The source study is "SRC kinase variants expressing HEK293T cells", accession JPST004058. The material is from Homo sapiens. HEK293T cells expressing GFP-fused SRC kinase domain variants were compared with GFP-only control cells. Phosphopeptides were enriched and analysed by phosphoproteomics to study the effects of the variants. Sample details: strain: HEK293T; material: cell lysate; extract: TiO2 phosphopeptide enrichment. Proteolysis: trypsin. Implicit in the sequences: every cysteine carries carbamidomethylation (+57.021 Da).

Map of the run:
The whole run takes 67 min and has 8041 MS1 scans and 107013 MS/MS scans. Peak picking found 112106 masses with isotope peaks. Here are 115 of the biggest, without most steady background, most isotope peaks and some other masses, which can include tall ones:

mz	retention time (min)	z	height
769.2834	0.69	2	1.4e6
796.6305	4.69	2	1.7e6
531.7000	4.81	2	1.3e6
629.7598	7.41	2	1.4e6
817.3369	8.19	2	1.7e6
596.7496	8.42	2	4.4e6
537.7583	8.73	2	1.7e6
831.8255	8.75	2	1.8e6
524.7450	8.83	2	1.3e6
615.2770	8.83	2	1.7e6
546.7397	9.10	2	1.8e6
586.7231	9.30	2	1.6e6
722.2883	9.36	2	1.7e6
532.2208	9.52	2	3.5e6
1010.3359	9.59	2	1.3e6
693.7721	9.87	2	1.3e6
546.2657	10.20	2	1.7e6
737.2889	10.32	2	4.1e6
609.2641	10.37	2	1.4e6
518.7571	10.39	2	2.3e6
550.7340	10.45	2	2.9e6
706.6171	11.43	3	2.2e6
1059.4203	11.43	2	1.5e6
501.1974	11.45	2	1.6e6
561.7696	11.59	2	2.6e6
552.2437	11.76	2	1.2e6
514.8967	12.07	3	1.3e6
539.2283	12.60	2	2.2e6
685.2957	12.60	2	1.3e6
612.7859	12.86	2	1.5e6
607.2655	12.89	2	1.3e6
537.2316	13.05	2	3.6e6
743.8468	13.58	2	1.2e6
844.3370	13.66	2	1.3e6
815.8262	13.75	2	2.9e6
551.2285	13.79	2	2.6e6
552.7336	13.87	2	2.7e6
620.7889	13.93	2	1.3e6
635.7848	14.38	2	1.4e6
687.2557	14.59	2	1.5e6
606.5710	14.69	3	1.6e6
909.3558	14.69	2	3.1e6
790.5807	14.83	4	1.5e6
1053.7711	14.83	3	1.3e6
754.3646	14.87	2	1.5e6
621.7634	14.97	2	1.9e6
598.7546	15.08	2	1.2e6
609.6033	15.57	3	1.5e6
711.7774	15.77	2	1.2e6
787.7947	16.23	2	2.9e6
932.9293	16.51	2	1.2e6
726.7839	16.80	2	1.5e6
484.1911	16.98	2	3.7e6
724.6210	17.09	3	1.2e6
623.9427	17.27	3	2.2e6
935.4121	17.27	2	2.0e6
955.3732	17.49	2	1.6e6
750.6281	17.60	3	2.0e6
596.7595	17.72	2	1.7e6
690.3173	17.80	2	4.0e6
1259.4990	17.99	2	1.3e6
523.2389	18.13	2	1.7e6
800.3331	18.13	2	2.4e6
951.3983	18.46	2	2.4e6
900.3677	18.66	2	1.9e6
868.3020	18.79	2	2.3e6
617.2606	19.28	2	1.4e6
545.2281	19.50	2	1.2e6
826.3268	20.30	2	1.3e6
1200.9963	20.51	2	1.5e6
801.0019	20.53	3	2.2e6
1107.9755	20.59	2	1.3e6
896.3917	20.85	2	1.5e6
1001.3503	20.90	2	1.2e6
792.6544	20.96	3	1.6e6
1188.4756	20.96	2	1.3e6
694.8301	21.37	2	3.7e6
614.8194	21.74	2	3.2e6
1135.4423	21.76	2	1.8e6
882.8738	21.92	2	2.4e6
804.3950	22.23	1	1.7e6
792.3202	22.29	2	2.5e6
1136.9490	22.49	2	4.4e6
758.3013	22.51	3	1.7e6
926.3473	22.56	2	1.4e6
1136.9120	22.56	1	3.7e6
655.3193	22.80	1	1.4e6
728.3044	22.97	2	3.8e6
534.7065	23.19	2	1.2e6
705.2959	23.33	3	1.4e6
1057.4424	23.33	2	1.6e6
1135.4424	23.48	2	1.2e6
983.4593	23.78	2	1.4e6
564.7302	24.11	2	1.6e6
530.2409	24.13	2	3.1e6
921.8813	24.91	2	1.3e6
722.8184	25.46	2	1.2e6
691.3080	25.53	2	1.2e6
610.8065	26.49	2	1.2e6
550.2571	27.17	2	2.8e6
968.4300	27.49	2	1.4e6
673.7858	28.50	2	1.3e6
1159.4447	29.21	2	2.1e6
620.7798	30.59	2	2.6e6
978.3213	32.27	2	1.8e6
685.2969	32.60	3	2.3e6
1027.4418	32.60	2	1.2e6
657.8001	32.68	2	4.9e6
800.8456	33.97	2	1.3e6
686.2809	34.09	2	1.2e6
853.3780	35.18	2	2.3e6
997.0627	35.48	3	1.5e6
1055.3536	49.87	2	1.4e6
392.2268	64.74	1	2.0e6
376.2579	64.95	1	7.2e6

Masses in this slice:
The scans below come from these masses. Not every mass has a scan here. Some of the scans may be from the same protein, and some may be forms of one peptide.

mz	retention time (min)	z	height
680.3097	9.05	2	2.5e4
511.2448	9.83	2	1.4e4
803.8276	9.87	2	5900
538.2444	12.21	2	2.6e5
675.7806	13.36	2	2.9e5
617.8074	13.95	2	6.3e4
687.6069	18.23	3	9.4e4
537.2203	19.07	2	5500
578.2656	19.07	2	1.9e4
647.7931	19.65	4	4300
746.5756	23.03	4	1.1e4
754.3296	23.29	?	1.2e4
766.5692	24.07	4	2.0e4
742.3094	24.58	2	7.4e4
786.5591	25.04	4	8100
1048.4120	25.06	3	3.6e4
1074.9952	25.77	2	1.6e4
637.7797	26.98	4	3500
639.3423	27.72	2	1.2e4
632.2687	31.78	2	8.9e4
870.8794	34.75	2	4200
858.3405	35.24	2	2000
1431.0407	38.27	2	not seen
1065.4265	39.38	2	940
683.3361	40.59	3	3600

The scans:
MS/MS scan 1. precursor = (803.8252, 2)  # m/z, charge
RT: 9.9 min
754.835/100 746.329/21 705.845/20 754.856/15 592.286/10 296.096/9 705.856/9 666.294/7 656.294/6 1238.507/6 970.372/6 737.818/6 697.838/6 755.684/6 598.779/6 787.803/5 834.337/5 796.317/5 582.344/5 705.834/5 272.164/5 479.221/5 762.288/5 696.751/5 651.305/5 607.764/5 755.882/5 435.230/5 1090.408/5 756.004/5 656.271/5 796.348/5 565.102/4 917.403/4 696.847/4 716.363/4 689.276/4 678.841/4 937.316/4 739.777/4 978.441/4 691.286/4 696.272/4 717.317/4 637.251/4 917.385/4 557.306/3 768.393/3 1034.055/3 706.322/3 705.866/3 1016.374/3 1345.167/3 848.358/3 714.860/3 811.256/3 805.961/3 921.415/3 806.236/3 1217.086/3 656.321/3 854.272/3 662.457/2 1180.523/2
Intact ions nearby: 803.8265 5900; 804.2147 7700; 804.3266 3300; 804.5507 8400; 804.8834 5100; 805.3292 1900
Marked peaks: {"y2": 272.164, "y7": 848.358, "y10++": 607.764, "y11++": 656.271, "y12++": 739.777, "b2": 296.096, "b5": 592.286, "b8": 970.372, "y8-H3PO4": 917.385, "prec-H3PO4++": 754.835}
Top hit: KS(+79.97)PAKS(+79.97)PNPST(+79.97)PR
Chance of being right: 30%
Lower-ranked matches: KS(+79.97)PAKS(+79.97)PNPS(+79.97)TPR [20%]
Positional isomers that this scan does not fully resolve.
Source protein: Ribosomal L1 domain-containing protein 1 (RSL1D1, O76021), if the peptide is right

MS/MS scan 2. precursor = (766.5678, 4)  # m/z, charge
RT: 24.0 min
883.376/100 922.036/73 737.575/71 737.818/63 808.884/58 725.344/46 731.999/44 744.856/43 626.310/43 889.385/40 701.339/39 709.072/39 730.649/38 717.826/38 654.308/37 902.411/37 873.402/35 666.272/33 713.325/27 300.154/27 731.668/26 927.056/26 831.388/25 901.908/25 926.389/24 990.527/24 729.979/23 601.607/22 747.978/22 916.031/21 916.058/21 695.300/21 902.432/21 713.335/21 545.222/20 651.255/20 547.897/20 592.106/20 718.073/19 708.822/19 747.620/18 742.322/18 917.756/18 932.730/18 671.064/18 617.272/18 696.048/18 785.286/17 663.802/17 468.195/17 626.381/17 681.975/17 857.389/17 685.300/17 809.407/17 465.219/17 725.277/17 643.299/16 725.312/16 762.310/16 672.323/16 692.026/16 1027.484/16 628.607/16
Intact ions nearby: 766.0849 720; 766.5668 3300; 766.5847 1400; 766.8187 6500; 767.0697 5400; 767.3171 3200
Marked peaks: {"y5": 626.310, "y9": 990.527, "y12++": 672.323, "y15++": 808.884, "y16++": 873.402, "y17++": 901.908, "y17+++": 601.607, "y26+++": 922.036, "b3": 300.154, "b7": 654.308, "b8": 725.344, "prec-NH3++++": 762.310, "y17++ iso1": 902.411}
Top hit: VAEPGAEATS(+79.97)S(+79.97)TGEESGSEHPPAVPMHNK
Chance of being right: 50%
Lower-ranked matches: VAEPGAEATS(+79.97)ST(+79.97)GEESGSEHPPAVPMHNK [10%]; VAEPGAEATSS(+79.97)T(+79.97)GEESGSEHPPAVPMHNK [10%]; VAEPGAEAT(+79.97)SS(+79.97)TGEESGSEHPPAVPMHNK [5%]
Positional isomers that this scan does not fully resolve.
Source protein: Ribosomal RNA processing protein 1 homolog B (RRP1B, Q14684), if the peptide is right

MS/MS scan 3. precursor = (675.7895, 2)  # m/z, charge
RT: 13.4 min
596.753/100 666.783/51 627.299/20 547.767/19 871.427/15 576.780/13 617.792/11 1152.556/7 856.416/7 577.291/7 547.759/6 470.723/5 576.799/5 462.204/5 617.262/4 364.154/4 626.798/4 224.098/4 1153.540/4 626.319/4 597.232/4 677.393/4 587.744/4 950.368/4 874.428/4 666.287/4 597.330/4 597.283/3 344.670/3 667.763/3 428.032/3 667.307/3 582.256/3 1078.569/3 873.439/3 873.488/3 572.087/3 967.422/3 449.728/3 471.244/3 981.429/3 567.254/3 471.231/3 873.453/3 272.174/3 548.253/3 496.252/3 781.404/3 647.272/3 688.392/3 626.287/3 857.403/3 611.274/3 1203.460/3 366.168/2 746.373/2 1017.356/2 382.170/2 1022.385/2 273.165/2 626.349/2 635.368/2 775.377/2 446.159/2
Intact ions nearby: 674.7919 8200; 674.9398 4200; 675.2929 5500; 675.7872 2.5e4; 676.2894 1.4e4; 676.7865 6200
Marked peaks: {"y2": 272.174, "y8": 871.427, "y11++": 596.753, "y12++": 647.272, "b10": 950.368, "y9-H3PO4++": 470.723, "y11-H3PO4++": 547.767, "y11-H2O++": 587.744, "b5-H3PO4": 382.170, "b11-H3PO4": 981.429, "prec-H3PO4++": 626.798, "prec-H2O++": 666.783}
Top hit: GTPGS(+79.97)PSGTQEPR
Chance of being right: 99%
Source protein: snRNA-activating protein complex subunit 4 (SNAPC4, Q5SXM2)

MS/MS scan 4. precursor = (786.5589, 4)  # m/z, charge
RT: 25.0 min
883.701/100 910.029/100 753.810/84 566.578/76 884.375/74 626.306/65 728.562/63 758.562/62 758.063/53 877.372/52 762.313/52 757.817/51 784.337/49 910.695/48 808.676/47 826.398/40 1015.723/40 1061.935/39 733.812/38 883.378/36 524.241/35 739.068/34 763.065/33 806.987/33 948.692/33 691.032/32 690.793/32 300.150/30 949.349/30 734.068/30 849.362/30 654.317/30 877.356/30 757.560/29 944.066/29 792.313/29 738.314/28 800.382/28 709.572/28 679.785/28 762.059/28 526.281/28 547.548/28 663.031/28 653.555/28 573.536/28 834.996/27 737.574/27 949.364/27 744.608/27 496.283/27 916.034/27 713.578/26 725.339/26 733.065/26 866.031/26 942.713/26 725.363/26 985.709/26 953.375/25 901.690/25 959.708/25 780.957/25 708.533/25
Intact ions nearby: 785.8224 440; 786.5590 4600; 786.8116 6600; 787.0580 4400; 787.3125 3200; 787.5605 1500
Marked peaks: {"y5": 626.306, "y6": 725.363, "y14++": 784.337, "y26+++": 948.692, "b3": 300.150, "b7": 654.317, "b8": 725.339, "b9": 826.398, "prec-H3PO4++++": 762.059, "prec-H3PO4++++ iso1": 762.313}
Top hit: VAEPGAEATS(+79.97)S(+79.97)TGEESGS(+79.97)EHPPAVPMHNK
Chance of being right: 10%
Lower-ranked matches: VAEPGAEATS(+79.97)S(+79.97)TGEES(+79.97)GSEHPPAVPMHNK [10%]; VAEPGAEATSS(+79.97)T(+79.97)GEESGS(+79.97)EHPPAVPMHNK [5%]; VAEPGAEATSS(+79.97)T(+79.97)GEES(+79.97)GSEHPPAVPMHNK [5%]
Positional isomers that this scan does not fully resolve.
Source protein: Ribosomal RNA processing protein 1 homolog B (RRP1B, Q14684), if the peptide is right

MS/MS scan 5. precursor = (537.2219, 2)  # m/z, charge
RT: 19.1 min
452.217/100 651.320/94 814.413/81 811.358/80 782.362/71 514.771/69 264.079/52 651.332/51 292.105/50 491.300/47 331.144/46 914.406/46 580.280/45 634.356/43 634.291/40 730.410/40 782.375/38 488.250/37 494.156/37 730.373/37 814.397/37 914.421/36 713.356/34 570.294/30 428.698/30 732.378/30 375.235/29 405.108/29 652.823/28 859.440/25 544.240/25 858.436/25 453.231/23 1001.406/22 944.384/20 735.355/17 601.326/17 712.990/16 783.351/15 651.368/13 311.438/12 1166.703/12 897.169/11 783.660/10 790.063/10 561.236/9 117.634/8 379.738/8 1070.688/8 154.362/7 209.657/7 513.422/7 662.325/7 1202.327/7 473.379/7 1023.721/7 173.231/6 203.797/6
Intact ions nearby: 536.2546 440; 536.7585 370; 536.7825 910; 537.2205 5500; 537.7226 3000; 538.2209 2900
Marked peaks: {"y4": 580.280, "y5": 651.320, "y6": 782.362, "b4": 494.156, "y5-NH3": 634.291, "b3-H2O": 405.108, "a2": 264.079, "internal-MAQ": 331.144}
Top hit: CMMAQYNR
Chance of being right: 99%
Source protein: Stress-induced-phosphoprotein 1 (STIP1, P31948)

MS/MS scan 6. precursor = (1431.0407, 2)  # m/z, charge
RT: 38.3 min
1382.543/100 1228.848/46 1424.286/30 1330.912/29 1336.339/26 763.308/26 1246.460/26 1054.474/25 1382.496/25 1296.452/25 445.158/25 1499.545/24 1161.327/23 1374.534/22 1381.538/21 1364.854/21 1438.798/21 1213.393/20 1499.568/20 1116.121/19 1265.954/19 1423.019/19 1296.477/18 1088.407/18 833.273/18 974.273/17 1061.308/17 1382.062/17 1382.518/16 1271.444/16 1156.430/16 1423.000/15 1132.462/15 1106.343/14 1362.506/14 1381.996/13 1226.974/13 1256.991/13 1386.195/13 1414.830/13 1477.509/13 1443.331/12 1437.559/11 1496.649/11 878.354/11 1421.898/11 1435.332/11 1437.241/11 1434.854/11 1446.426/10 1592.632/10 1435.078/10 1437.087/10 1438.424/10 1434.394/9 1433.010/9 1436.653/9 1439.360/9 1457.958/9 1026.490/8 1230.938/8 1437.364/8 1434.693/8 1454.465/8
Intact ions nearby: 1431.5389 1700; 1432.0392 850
Marked peaks: {"y6": 763.308, "y7": 878.354, "y11": 1362.506, "y12": 1477.509, "y22++": 1296.477, "y24++": 1382.518, "b11": 1156.430, "b12": 1271.444, "b14": 1499.568, "prec-H3PO4++": 1382.062}
Top hit: PATPAEDDEDDDIDLFGS(+79.97)DNEEEDK
Chance of being right: 90%
Source protein: Elongation factor 1-delta (EEF1D, P29692)

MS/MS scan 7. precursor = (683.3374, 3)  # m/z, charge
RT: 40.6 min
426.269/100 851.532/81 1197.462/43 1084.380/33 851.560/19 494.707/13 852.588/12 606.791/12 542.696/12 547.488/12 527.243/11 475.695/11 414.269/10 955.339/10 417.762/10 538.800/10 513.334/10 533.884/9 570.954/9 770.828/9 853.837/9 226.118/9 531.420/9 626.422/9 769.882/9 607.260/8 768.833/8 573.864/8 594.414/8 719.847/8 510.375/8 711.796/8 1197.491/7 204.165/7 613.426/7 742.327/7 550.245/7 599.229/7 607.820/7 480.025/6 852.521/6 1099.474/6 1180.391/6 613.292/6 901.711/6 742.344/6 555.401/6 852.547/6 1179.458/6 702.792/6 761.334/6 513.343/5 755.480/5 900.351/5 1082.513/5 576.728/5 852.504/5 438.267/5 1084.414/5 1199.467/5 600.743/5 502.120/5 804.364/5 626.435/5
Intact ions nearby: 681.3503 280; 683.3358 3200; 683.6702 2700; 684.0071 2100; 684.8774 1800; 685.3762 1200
Marked peaks: {"y4": 414.269, "y5": 513.343, "y6": 626.422, "y8": 851.532, "y8++": 426.269, "b8": 955.339, "b9": 1084.380, "b9++": 542.696, "b10": 1197.462, "b10++": 599.229, "b12++": 711.796, "b5-NH3": 527.243, "b6-H3PO4": 613.292, "b10-H2O": 1179.458, "b10-H3PO4++": 550.245, "b12-H2O++": 702.792, "internal-PQ": 226.118, "internal-PQLV": 438.267}
Top hit: KATNES(+79.97)EDEIPQLVPIGK
Chance of being right: 80%
Lower-ranked matches: KAT(+79.97)NESEDEIPQLVPIGK [5%]
Positional isomers that this scan does not fully resolve.
Source protein: Ribosomal L1 domain-containing protein 1 (RSL1D1, O76021)

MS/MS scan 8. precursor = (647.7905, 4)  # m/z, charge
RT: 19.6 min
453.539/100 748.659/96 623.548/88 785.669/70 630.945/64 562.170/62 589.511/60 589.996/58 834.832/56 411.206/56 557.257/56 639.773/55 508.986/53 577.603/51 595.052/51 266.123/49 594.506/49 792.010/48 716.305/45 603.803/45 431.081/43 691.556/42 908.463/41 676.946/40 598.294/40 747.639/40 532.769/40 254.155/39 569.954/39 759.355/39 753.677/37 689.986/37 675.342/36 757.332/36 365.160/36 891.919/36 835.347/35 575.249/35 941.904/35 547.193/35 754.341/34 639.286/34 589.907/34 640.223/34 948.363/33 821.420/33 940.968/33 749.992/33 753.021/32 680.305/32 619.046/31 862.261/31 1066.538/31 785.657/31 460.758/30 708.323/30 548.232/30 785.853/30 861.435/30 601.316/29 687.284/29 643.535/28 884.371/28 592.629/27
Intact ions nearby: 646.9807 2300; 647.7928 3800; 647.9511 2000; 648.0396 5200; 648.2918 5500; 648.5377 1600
Marked peaks: {"y15++": 834.832, "y16++": 884.371, "y16+++": 589.907, "y19+++": 716.305, "y20+++": 748.659, "b6": 708.323, "b7": 821.420, "b7++": 411.206, "b10++": 532.769, "y14-H3PO4++": 757.332, "y15-H3PO4++": 785.853, "y17-H3PO4++": 891.919, "prec-NH3++++": 643.535}
Top hit: SKEPHELVGSS(+79.97)PHREAS(+79.97)PMPGAK
Chance of being right: 85%
Source protein: GON-4-like protein (GON4L, Q3T8J9)

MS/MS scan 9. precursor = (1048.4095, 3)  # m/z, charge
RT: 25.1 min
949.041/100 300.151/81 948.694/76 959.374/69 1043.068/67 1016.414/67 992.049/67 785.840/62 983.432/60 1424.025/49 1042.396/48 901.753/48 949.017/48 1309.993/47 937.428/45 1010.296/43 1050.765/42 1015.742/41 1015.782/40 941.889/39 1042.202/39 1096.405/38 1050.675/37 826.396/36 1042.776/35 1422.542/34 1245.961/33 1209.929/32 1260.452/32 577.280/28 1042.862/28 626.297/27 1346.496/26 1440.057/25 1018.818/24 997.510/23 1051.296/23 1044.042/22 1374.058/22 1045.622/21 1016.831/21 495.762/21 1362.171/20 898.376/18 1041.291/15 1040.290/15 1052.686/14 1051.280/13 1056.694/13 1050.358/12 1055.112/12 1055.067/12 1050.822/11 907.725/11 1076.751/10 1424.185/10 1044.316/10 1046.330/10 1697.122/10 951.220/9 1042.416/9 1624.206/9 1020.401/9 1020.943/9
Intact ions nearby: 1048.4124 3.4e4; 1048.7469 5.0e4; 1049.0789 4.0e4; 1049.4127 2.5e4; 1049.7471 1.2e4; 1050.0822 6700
Marked peaks: nothing assigned
Top hit: no peptide assigned

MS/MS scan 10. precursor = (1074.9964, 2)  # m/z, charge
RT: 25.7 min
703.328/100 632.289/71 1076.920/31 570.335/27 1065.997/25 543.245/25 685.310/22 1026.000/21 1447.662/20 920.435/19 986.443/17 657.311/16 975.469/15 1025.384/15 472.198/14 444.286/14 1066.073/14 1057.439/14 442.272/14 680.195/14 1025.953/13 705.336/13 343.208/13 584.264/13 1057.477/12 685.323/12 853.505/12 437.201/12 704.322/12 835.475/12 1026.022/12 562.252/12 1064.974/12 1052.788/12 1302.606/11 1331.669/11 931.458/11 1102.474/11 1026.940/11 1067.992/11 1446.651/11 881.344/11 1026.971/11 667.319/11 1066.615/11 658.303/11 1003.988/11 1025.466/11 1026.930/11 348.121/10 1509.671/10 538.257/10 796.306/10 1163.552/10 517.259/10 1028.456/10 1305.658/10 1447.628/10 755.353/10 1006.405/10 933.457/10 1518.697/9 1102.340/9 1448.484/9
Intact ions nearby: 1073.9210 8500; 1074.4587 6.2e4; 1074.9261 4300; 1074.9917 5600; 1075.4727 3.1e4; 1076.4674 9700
Marked peaks: {"y3": 343.208, "y4": 442.272, "y5": 570.335, "y8": 933.457, "y10": 1163.552, "y13": 1446.651, "b7": 632.289, "b8": 703.328, "b11": 986.443, "y8-H3PO4": 835.475, "b5-H2O": 472.198, "b6-H2O": 543.245, "b8-H2O": 685.310, "prec-H3PO4++": 1026.000, "prec-H2O++": 1065.997, "y13 iso1": 1447.662}
Top hit: EASTTAAAPGEETS(+79.97)PVQVPAR
Chance of being right: 90%
Source protein: snRNA-activating protein complex subunit 4 (SNAPC4, Q5SXM2)

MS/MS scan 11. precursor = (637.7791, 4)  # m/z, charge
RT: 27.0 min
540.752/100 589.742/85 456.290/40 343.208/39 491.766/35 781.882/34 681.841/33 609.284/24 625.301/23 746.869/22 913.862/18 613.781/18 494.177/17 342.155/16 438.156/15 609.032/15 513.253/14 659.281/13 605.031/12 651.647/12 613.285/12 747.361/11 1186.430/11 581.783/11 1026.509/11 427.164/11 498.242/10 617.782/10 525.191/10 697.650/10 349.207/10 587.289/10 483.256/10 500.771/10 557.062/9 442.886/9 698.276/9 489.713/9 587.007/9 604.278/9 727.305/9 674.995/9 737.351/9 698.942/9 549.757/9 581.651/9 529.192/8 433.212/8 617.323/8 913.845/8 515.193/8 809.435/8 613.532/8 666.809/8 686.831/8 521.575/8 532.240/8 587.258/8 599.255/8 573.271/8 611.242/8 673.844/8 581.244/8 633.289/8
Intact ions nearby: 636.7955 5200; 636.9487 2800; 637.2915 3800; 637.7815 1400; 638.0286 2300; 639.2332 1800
Marked peaks: {"y3": 343.208, "y4": 456.290, "y7": 809.435, "y9++": 513.253, "y10++": 581.783, "y11++": 625.301, "y12++": 681.841, "y14++": 781.882, "y17+++": 651.647, "b3": 342.155, "b9++": 529.192, "b10": 1186.430, "b16++": 913.862, "b18+++": 698.276, "y10-NH3++": 573.271, "y13-H2O++": 737.351, "prec-H3PO4++++": 613.285, "prec-H3PO4++++ iso1": 613.532, "prec-H3PO4++++ iso2": 613.781}
Top hit: FGHS(+79.97)SFDQAEISHSESEHLPAR
Chance of being right: 50%
Lower-ranked matches: FGHSS(+79.97)FDQAEISHSESEHLPAR [50%]
Positional isomers that this scan does not fully resolve.
Source protein: Large subunit GTPase 1 homolog (LSG1, Q9H089)

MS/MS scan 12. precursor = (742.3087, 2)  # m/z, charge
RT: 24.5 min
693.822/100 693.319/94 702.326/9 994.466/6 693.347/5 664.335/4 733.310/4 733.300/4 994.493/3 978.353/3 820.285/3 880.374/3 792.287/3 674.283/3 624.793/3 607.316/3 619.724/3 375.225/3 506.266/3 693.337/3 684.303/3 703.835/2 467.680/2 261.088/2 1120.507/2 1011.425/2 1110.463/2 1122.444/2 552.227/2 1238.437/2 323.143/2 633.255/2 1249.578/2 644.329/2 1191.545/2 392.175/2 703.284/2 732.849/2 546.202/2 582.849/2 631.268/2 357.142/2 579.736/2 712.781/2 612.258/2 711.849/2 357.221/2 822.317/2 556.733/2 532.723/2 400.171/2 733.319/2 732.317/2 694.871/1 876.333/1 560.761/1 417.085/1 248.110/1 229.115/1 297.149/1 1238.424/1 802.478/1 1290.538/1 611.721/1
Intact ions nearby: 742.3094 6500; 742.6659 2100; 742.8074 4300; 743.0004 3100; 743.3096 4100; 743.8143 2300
Marked peaks: {"y3": 375.225, "y4": 506.266, "y5": 607.316, "y6": 664.335, "y9": 994.466, "b4": 323.143, "b8": 820.285, "b10": 978.353, "b12": 1238.437, "b12++": 619.724, "y11-H3PO4": 1120.507, "y11-H3PO4++": 560.761, "y12-H3PO4": 1191.545, "y13-H3PO4++": 624.793, "b10-H3PO4": 880.374, "b11-H3PO4": 1011.425, "b11-H2O++": 546.202, "a8": 792.287, "prec-H3PO4++": 693.319, "prec-H2O++": 733.300, "prec-H3PO4++ iso1": 693.822}
Top hit: HGAGS(+79.97)GCLGTMEVK
Chance of being right: 99%
Source protein: Partitioning defective 6 homolog beta (PARD6B, Q9BYG5)

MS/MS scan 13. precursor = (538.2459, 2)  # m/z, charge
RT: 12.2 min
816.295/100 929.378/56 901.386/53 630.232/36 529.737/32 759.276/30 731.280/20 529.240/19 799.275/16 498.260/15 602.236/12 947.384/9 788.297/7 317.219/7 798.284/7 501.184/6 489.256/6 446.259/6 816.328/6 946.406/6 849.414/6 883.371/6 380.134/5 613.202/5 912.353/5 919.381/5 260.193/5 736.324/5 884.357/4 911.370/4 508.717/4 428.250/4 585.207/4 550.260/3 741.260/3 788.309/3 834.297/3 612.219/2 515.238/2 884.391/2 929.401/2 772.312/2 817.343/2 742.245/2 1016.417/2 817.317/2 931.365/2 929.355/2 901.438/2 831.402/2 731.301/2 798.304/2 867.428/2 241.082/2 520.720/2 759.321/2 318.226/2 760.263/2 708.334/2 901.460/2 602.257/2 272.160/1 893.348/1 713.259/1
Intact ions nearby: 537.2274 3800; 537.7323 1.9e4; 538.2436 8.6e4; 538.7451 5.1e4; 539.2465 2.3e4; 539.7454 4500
Marked peaks: {"y2": 260.193, "y3": 317.219, "y4": 446.259, "y7": 919.381, "b3": 501.184, "b4": 630.232, "b5": 759.276, "b5++": 380.134, "b6": 816.295, "b7": 929.378, "y4-H2O": 428.250, "y7-H2O": 901.386, "b4-H2O": 612.219, "b4-NH3": 613.202, "b5-H2O": 741.260, "b5-NH3": 742.245, "b6-H2O": 798.284, "b6-NH3": 799.275, "b7-H2O": 911.370, "b7-NH3": 912.353, "a4": 602.236, "a5": 731.280, "a6": 788.297, "prec-H3PO4++": 489.256, "prec-H2O++": 529.240, "prec-NH3++": 529.737}
Top hit: RTY(+79.97)EEGLK
Chance of being right: 99%
Source protein: Stress-induced-phosphoprotein 1 (STIP1, P31948)

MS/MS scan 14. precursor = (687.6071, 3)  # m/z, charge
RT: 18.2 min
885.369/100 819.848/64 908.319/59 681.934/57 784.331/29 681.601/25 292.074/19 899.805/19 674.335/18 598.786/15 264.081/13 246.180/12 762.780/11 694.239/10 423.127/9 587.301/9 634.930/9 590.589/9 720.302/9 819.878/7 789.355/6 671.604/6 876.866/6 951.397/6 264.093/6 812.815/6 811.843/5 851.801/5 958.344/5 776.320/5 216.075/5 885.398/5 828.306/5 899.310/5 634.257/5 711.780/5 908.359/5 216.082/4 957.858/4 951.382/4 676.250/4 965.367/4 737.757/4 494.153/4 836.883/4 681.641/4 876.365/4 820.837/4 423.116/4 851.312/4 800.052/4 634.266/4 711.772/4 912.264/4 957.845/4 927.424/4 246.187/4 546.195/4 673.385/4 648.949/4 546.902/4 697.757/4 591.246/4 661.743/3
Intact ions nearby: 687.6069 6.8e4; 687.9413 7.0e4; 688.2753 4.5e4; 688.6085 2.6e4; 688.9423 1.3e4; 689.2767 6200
Marked peaks: {"y2": 246.180, "y5": 587.301, "y6": 674.335, "y7": 789.355, "y10++": 598.786, "y11++": 720.302, "y12++": 784.331, "y13++": 819.848, "y13+++": 546.902, "y14++": 885.369, "y15+++": 634.257, "b2": 292.074, "b3": 423.116, "b4": 494.153, "b10++": 694.239, "b11++": 737.757, "b14++": 908.319, "b15++": 957.858, "y11-NH3++": 711.780, "y14-H2O++": 876.365, "y14-NH3++": 876.866, "b14-H2O++": 899.310, "b14-NH3++": 899.805, "a2": 264.081, "prec-H2O+++": 681.601, "prec-NH3+++": 681.934}
Top hit: CMMAQY(+79.97)NRHDSPEDVK
Chance of being right: 99%
Source protein: Stress-induced-phosphoprotein 1 (STIP1, P31948)

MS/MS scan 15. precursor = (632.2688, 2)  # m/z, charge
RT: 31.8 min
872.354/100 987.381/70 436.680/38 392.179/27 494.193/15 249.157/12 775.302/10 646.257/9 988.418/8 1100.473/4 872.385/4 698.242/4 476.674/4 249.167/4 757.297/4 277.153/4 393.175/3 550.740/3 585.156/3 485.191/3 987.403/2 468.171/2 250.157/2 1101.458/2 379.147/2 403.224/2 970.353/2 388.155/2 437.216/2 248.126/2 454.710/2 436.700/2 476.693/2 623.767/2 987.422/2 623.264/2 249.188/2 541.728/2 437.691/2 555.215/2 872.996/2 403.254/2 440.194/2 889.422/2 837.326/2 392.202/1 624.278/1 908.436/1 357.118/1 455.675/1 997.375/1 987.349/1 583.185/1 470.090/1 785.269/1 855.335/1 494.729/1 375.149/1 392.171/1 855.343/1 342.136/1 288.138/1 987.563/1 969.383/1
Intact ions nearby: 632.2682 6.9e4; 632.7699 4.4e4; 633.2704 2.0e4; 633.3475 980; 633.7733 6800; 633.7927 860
Marked peaks: {"y3": 403.224, "y4": 646.257, "y5": 775.302, "y5++": 388.155, "y6": 872.354, "y6++": 436.680, "y7": 987.381, "y7++": 494.193, "y8": 1100.473, "y8++": 550.740, "b2": 277.153, "b3": 392.179, "y5-H2O": 757.297, "y5-H2O++": 379.147, "y6-NH3": 855.335, "y7-H2O": 969.383, "y7-NH3": 970.353, "y7-H2O++": 485.191, "y8-H2O++": 541.728, "a2": 249.157, "prec-H2O++": 623.264, "internal-Y(+79.97)I": 357.118, "internal-DPEY(+79.97)": 585.156, "internal-PEY(+79.97)ID": 698.242, "prec-H2O++ iso1": 623.767}
Top hit: YLDPEY(+79.97)IDR
Chance of being right: 99%
Source protein: Dynactin subunit 3 (DCTN3, O75935)

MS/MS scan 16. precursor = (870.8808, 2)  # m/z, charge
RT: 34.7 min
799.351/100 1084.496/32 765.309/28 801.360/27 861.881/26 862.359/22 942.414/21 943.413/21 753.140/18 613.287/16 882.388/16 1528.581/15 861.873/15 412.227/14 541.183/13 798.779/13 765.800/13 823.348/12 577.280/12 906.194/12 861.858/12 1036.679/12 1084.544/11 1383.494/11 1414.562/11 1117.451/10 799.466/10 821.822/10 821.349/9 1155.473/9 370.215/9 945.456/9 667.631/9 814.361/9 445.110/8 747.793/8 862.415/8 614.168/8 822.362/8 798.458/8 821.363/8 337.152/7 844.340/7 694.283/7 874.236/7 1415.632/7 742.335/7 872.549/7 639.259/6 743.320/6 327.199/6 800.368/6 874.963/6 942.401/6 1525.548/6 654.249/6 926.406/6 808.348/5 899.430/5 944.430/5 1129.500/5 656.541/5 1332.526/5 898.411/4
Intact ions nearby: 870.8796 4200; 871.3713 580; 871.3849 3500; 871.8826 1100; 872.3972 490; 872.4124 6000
Marked peaks: {"y5": 613.287, "y6": 742.335, "y7": 799.351, "y8": 898.411, "y9": 1084.496, "y11": 1414.562, "y12": 1528.581, "y13++": 821.349, "b3": 327.199, "b7": 942.414, "b5-H2O": 639.259, "prec-H2O++": 861.873, "prec-NH3++": 862.359, "internal-NSY(+79.97)": 445.110, "b7 iso1": 943.413}
Top hit: VLNSY(+79.97)WVGEDSTYK
Chance of being right: 95%
Source protein: Large ribosomal subunit protein eL15 (RPL15, P61313)

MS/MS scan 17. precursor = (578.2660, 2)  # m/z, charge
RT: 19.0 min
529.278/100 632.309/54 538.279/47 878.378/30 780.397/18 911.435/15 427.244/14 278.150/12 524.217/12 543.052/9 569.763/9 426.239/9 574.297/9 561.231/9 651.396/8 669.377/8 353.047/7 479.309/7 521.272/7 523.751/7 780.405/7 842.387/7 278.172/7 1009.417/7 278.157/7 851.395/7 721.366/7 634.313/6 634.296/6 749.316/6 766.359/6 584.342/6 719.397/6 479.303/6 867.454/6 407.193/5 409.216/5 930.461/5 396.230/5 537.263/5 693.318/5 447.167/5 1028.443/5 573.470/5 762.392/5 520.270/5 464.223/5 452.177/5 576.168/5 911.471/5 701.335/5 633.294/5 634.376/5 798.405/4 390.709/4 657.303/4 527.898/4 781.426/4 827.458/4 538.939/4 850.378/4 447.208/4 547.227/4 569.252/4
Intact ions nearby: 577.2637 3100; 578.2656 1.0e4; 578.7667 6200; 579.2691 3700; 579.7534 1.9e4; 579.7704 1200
Marked peaks: {"y2": 278.150, "y3": 407.193, "y4": 464.223, "y6": 632.309, "b4": 524.217, "b8": 878.378, "b9": 1009.417, "y7-H3PO4": 701.335, "b4-H3PO4": 426.239, "b8-H3PO4": 780.397, "b8-H3PO4++": 390.709, "b9-H3PO4": 911.435, "a8": 850.378, "prec-H3PO4++": 529.278, "prec-H2O++": 569.252}
Top hit: SRLS(+79.97)PAGEMK
Chance of being right: 90%
Lower-ranked matches: S(+79.97)RLSPAGEMK [10%]
Positional isomers that this scan does not fully resolve.
Source protein: Bcl-2-like protein 13 (BCL2L13, Q9BXK5)

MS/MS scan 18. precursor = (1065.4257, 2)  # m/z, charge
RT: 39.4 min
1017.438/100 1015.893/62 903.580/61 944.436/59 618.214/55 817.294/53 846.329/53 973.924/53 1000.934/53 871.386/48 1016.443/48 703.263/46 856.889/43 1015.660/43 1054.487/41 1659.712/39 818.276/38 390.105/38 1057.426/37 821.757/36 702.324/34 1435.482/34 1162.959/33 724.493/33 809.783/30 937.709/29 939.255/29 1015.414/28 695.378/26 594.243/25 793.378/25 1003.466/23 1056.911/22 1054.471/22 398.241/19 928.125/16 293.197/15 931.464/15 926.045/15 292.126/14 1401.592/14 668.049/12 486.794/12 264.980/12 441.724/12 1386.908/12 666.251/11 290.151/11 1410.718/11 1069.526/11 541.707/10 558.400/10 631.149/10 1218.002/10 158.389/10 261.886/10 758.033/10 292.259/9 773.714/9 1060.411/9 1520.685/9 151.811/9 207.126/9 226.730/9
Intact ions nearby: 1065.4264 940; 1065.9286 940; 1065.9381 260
Marked peaks: {"y3": 390.105, "y5": 618.214, "y7": 846.329, "y12": 1435.482, "b4": 398.241, "b7": 695.378, "b10": 1054.471, "y3-H3PO4": 292.126, "b8-NH3": 793.378, "prec-H3PO4++": 1016.443, "prec-NH3++": 1056.911}
Top hit: KPATPAEDDEDDDIDLFGS(+79.97)
Chance of being right: 50%
Source protein: Elongation factor 1-delta (EEF1D, P29692), if the peptide is right

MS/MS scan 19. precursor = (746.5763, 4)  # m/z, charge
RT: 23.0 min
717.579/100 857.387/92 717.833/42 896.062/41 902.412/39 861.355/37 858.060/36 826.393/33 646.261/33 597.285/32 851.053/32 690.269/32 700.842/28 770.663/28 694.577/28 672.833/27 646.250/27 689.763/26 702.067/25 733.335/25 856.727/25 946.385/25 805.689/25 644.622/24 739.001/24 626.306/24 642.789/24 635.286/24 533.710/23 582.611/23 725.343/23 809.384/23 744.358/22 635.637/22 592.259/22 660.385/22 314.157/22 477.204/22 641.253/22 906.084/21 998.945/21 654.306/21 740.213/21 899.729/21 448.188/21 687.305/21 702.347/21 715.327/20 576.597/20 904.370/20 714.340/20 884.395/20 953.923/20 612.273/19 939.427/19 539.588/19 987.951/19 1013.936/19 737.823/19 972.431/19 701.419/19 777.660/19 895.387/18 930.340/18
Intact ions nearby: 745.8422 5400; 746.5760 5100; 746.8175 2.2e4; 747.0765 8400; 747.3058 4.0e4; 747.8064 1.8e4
Marked peaks: {"y5": 626.306, "y13++": 700.842, "y14++": 744.358, "y15+++": 539.588, "y16+++": 582.611, "y18+++": 635.286, "y26+++": 895.387, "b7": 654.306, "b8": 725.343, "b9": 826.393, "b28+++": 946.385}
Top hit: VAEPGAEATSS(+79.97)TGEESGSEHPPAVPMHNK
Chance of being right: 40%
Lower-ranked matches: VAEPGAEATS(+79.97)STGEESGSEHPPAVPMHNK [30%]; VAEPGAEATSST(+79.97)GEESGSEHPPAVPMHNK [15%]
Positional isomers that this scan does not fully resolve.
Source protein: Ribosomal RNA processing protein 1 homolog B (RRP1B, Q14684)

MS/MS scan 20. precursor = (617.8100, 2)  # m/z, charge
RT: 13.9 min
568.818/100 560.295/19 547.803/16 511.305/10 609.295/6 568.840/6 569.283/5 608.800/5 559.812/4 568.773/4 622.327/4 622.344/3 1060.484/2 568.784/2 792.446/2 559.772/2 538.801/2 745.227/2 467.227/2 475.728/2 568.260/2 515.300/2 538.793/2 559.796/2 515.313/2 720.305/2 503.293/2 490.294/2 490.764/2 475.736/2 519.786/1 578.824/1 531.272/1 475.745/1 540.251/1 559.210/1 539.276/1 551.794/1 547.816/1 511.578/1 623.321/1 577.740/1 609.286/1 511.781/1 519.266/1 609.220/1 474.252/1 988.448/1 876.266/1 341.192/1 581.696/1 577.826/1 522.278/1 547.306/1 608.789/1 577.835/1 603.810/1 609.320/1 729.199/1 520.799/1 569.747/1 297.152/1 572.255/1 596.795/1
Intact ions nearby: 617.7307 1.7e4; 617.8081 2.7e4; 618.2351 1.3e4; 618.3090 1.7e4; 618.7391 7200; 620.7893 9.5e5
Marked peaks: nothing assigned
Top hit: no confident match

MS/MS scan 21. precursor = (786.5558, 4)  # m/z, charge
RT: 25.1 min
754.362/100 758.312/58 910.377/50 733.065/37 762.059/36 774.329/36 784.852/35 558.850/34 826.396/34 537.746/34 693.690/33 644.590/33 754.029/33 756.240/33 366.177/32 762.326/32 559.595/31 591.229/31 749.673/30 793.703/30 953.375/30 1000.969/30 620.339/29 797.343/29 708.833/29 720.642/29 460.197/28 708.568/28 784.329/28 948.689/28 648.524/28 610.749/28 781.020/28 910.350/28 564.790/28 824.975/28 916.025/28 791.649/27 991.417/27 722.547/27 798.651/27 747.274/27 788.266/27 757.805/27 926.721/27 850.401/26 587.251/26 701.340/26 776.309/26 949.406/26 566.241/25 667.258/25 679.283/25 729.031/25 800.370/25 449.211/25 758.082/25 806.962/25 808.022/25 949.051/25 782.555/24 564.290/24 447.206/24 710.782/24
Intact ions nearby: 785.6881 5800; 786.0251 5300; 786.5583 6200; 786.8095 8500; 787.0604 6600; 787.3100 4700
Marked peaks: nothing assigned
Top hit: not identified

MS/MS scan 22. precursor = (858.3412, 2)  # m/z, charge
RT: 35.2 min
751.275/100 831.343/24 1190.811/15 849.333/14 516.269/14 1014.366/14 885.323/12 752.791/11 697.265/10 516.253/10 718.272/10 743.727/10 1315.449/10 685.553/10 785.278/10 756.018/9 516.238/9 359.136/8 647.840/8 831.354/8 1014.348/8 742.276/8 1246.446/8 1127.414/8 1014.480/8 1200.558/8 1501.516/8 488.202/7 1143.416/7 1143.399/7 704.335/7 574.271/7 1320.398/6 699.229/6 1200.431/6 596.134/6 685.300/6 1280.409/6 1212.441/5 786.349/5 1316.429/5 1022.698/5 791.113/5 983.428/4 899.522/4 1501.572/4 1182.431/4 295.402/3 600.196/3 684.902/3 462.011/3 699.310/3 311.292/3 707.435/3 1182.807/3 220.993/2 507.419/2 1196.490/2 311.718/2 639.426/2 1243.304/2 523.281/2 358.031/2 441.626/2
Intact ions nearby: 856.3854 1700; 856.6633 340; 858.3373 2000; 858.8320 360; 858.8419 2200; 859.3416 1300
Marked peaks: {"y6": 885.323, "y7": 1014.366, "y8": 1143.399, "y9": 1200.431, "y10": 1315.449, "y11": 1501.516, "y11++": 751.275, "b4": 516.238, "b7": 831.354, "y9-H2O": 1182.431, "y11-H2O++": 742.276, "prec-H2O++": 849.333, "internal-WDG": 359.136}
Top hit: TIWDGEETSY(+79.97)CFK
Chance of being right: 99%
Source protein: Homeobox protein SIX1 (SIX1, Q15475)

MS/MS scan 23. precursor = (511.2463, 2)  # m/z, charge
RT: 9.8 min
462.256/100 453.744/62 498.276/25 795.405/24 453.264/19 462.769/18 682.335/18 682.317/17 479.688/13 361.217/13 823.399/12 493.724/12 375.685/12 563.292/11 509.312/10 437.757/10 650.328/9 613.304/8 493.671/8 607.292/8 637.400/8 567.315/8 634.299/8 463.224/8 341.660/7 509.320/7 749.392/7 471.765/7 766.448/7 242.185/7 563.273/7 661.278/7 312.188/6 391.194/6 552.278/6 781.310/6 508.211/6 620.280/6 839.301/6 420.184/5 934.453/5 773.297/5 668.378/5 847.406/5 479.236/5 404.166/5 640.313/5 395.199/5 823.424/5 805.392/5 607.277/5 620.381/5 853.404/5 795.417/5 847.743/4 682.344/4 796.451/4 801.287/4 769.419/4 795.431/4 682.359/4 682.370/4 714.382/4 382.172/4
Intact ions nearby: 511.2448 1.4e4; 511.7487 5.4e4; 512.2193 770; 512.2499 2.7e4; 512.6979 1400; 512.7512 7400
Marked peaks: {"y3": 361.217, "y4": 498.276, "y5": 613.304, "b2": 242.185, "y6-H3PO4++": 341.660, "y7-H3PO4": 795.405, "b5-H3PO4": 563.292, "b6-H3PO4": 650.328, "b7-H3PO4": 749.392, "prec-H3PO4++": 462.256}
Top hit: KLS(+79.97)DHSVR
Chance of being right: 99%
Source protein: Alsin (ALS2, Q96Q42)

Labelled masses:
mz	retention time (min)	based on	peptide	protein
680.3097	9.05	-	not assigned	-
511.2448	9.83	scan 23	KLS(+79.97)DHSVR	ALS2
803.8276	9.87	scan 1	KS(+79.97)PAKS(+79.97)PNPST(+79.97)PR (only a guess)	RSL1D1, if the peptide is right
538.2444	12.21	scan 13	RTY(+79.97)EEGLK	STIP1
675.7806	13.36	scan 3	GTPGS(+79.97)PSGTQEPR	SNAPC4
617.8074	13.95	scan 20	not assigned	-
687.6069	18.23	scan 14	CMMAQY(+79.97)NRHDSPEDVK	STIP1
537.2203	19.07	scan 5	CMMAQYNR	STIP1
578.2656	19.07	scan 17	SRLS(+79.97)PAGEMK (site uncertain)	BCL2L13
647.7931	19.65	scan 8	SKEPHELVGSS(+79.97)PHREAS(+79.97)PMPGAK	GON4L
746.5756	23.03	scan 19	VAEPGAEATSS(+79.97)TGEESGSEHPPAVPMHNK (site uncertain)	RRP1B
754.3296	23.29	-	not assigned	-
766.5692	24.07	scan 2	VAEPGAEATS(+79.97)S(+79.97)TGEESGSEHPPAVPMHNK (uncertain)	RRP1B, if the peptide is right
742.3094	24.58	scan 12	HGAGS(+79.97)GCLGTMEVK	PARD6B
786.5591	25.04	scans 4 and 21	VAEPGAEATS(+79.97)S(+79.97)TGEESGS(+79.97)EHPPAVPMHNK (only a guess)	RRP1B, if the peptide is right
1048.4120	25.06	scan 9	not assigned	-
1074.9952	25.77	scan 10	EASTTAAAPGEETS(+79.97)PVQVPAR	SNAPC4
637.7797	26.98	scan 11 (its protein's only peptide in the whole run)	FGHS(+79.97)SFDQAEISHSESEHLPAR (site uncertain)	LSG1 (rests on one peptide)
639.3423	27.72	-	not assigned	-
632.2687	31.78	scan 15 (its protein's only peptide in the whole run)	YLDPEY(+79.97)IDR	DCTN3 (rests on one peptide)
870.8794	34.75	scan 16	VLNSY(+79.97)WVGEDSTYK	RPL15
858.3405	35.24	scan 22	TIWDGEETSY(+79.97)CFK	SIX1
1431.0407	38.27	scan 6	PATPAEDDEDDDIDLFGS(+79.97)DNEEEDK	EEF1D
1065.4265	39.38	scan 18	KPATPAEDDEDDDIDLFGS(+79.97) (uncertain)	EEF1D, if the peptide is right
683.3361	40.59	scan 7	KATNES(+79.97)EDEIPQLVPIGK (site uncertain)	RSL1D1

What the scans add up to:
- Scans 3 and 10: 2 peptides of snRNA-activating protein complex subunit 4 (SNAPC4, Q5SXM2). These scans cover residues 613-633 and 1220-1232 of its 1469 residues.
- Scans 5, 13 and 14: 3 peptides of Stress-induced-phosphoprotein 1 (STIP1, P31948). These scans cover residues 93-100 and 471-486 of its 543 residues.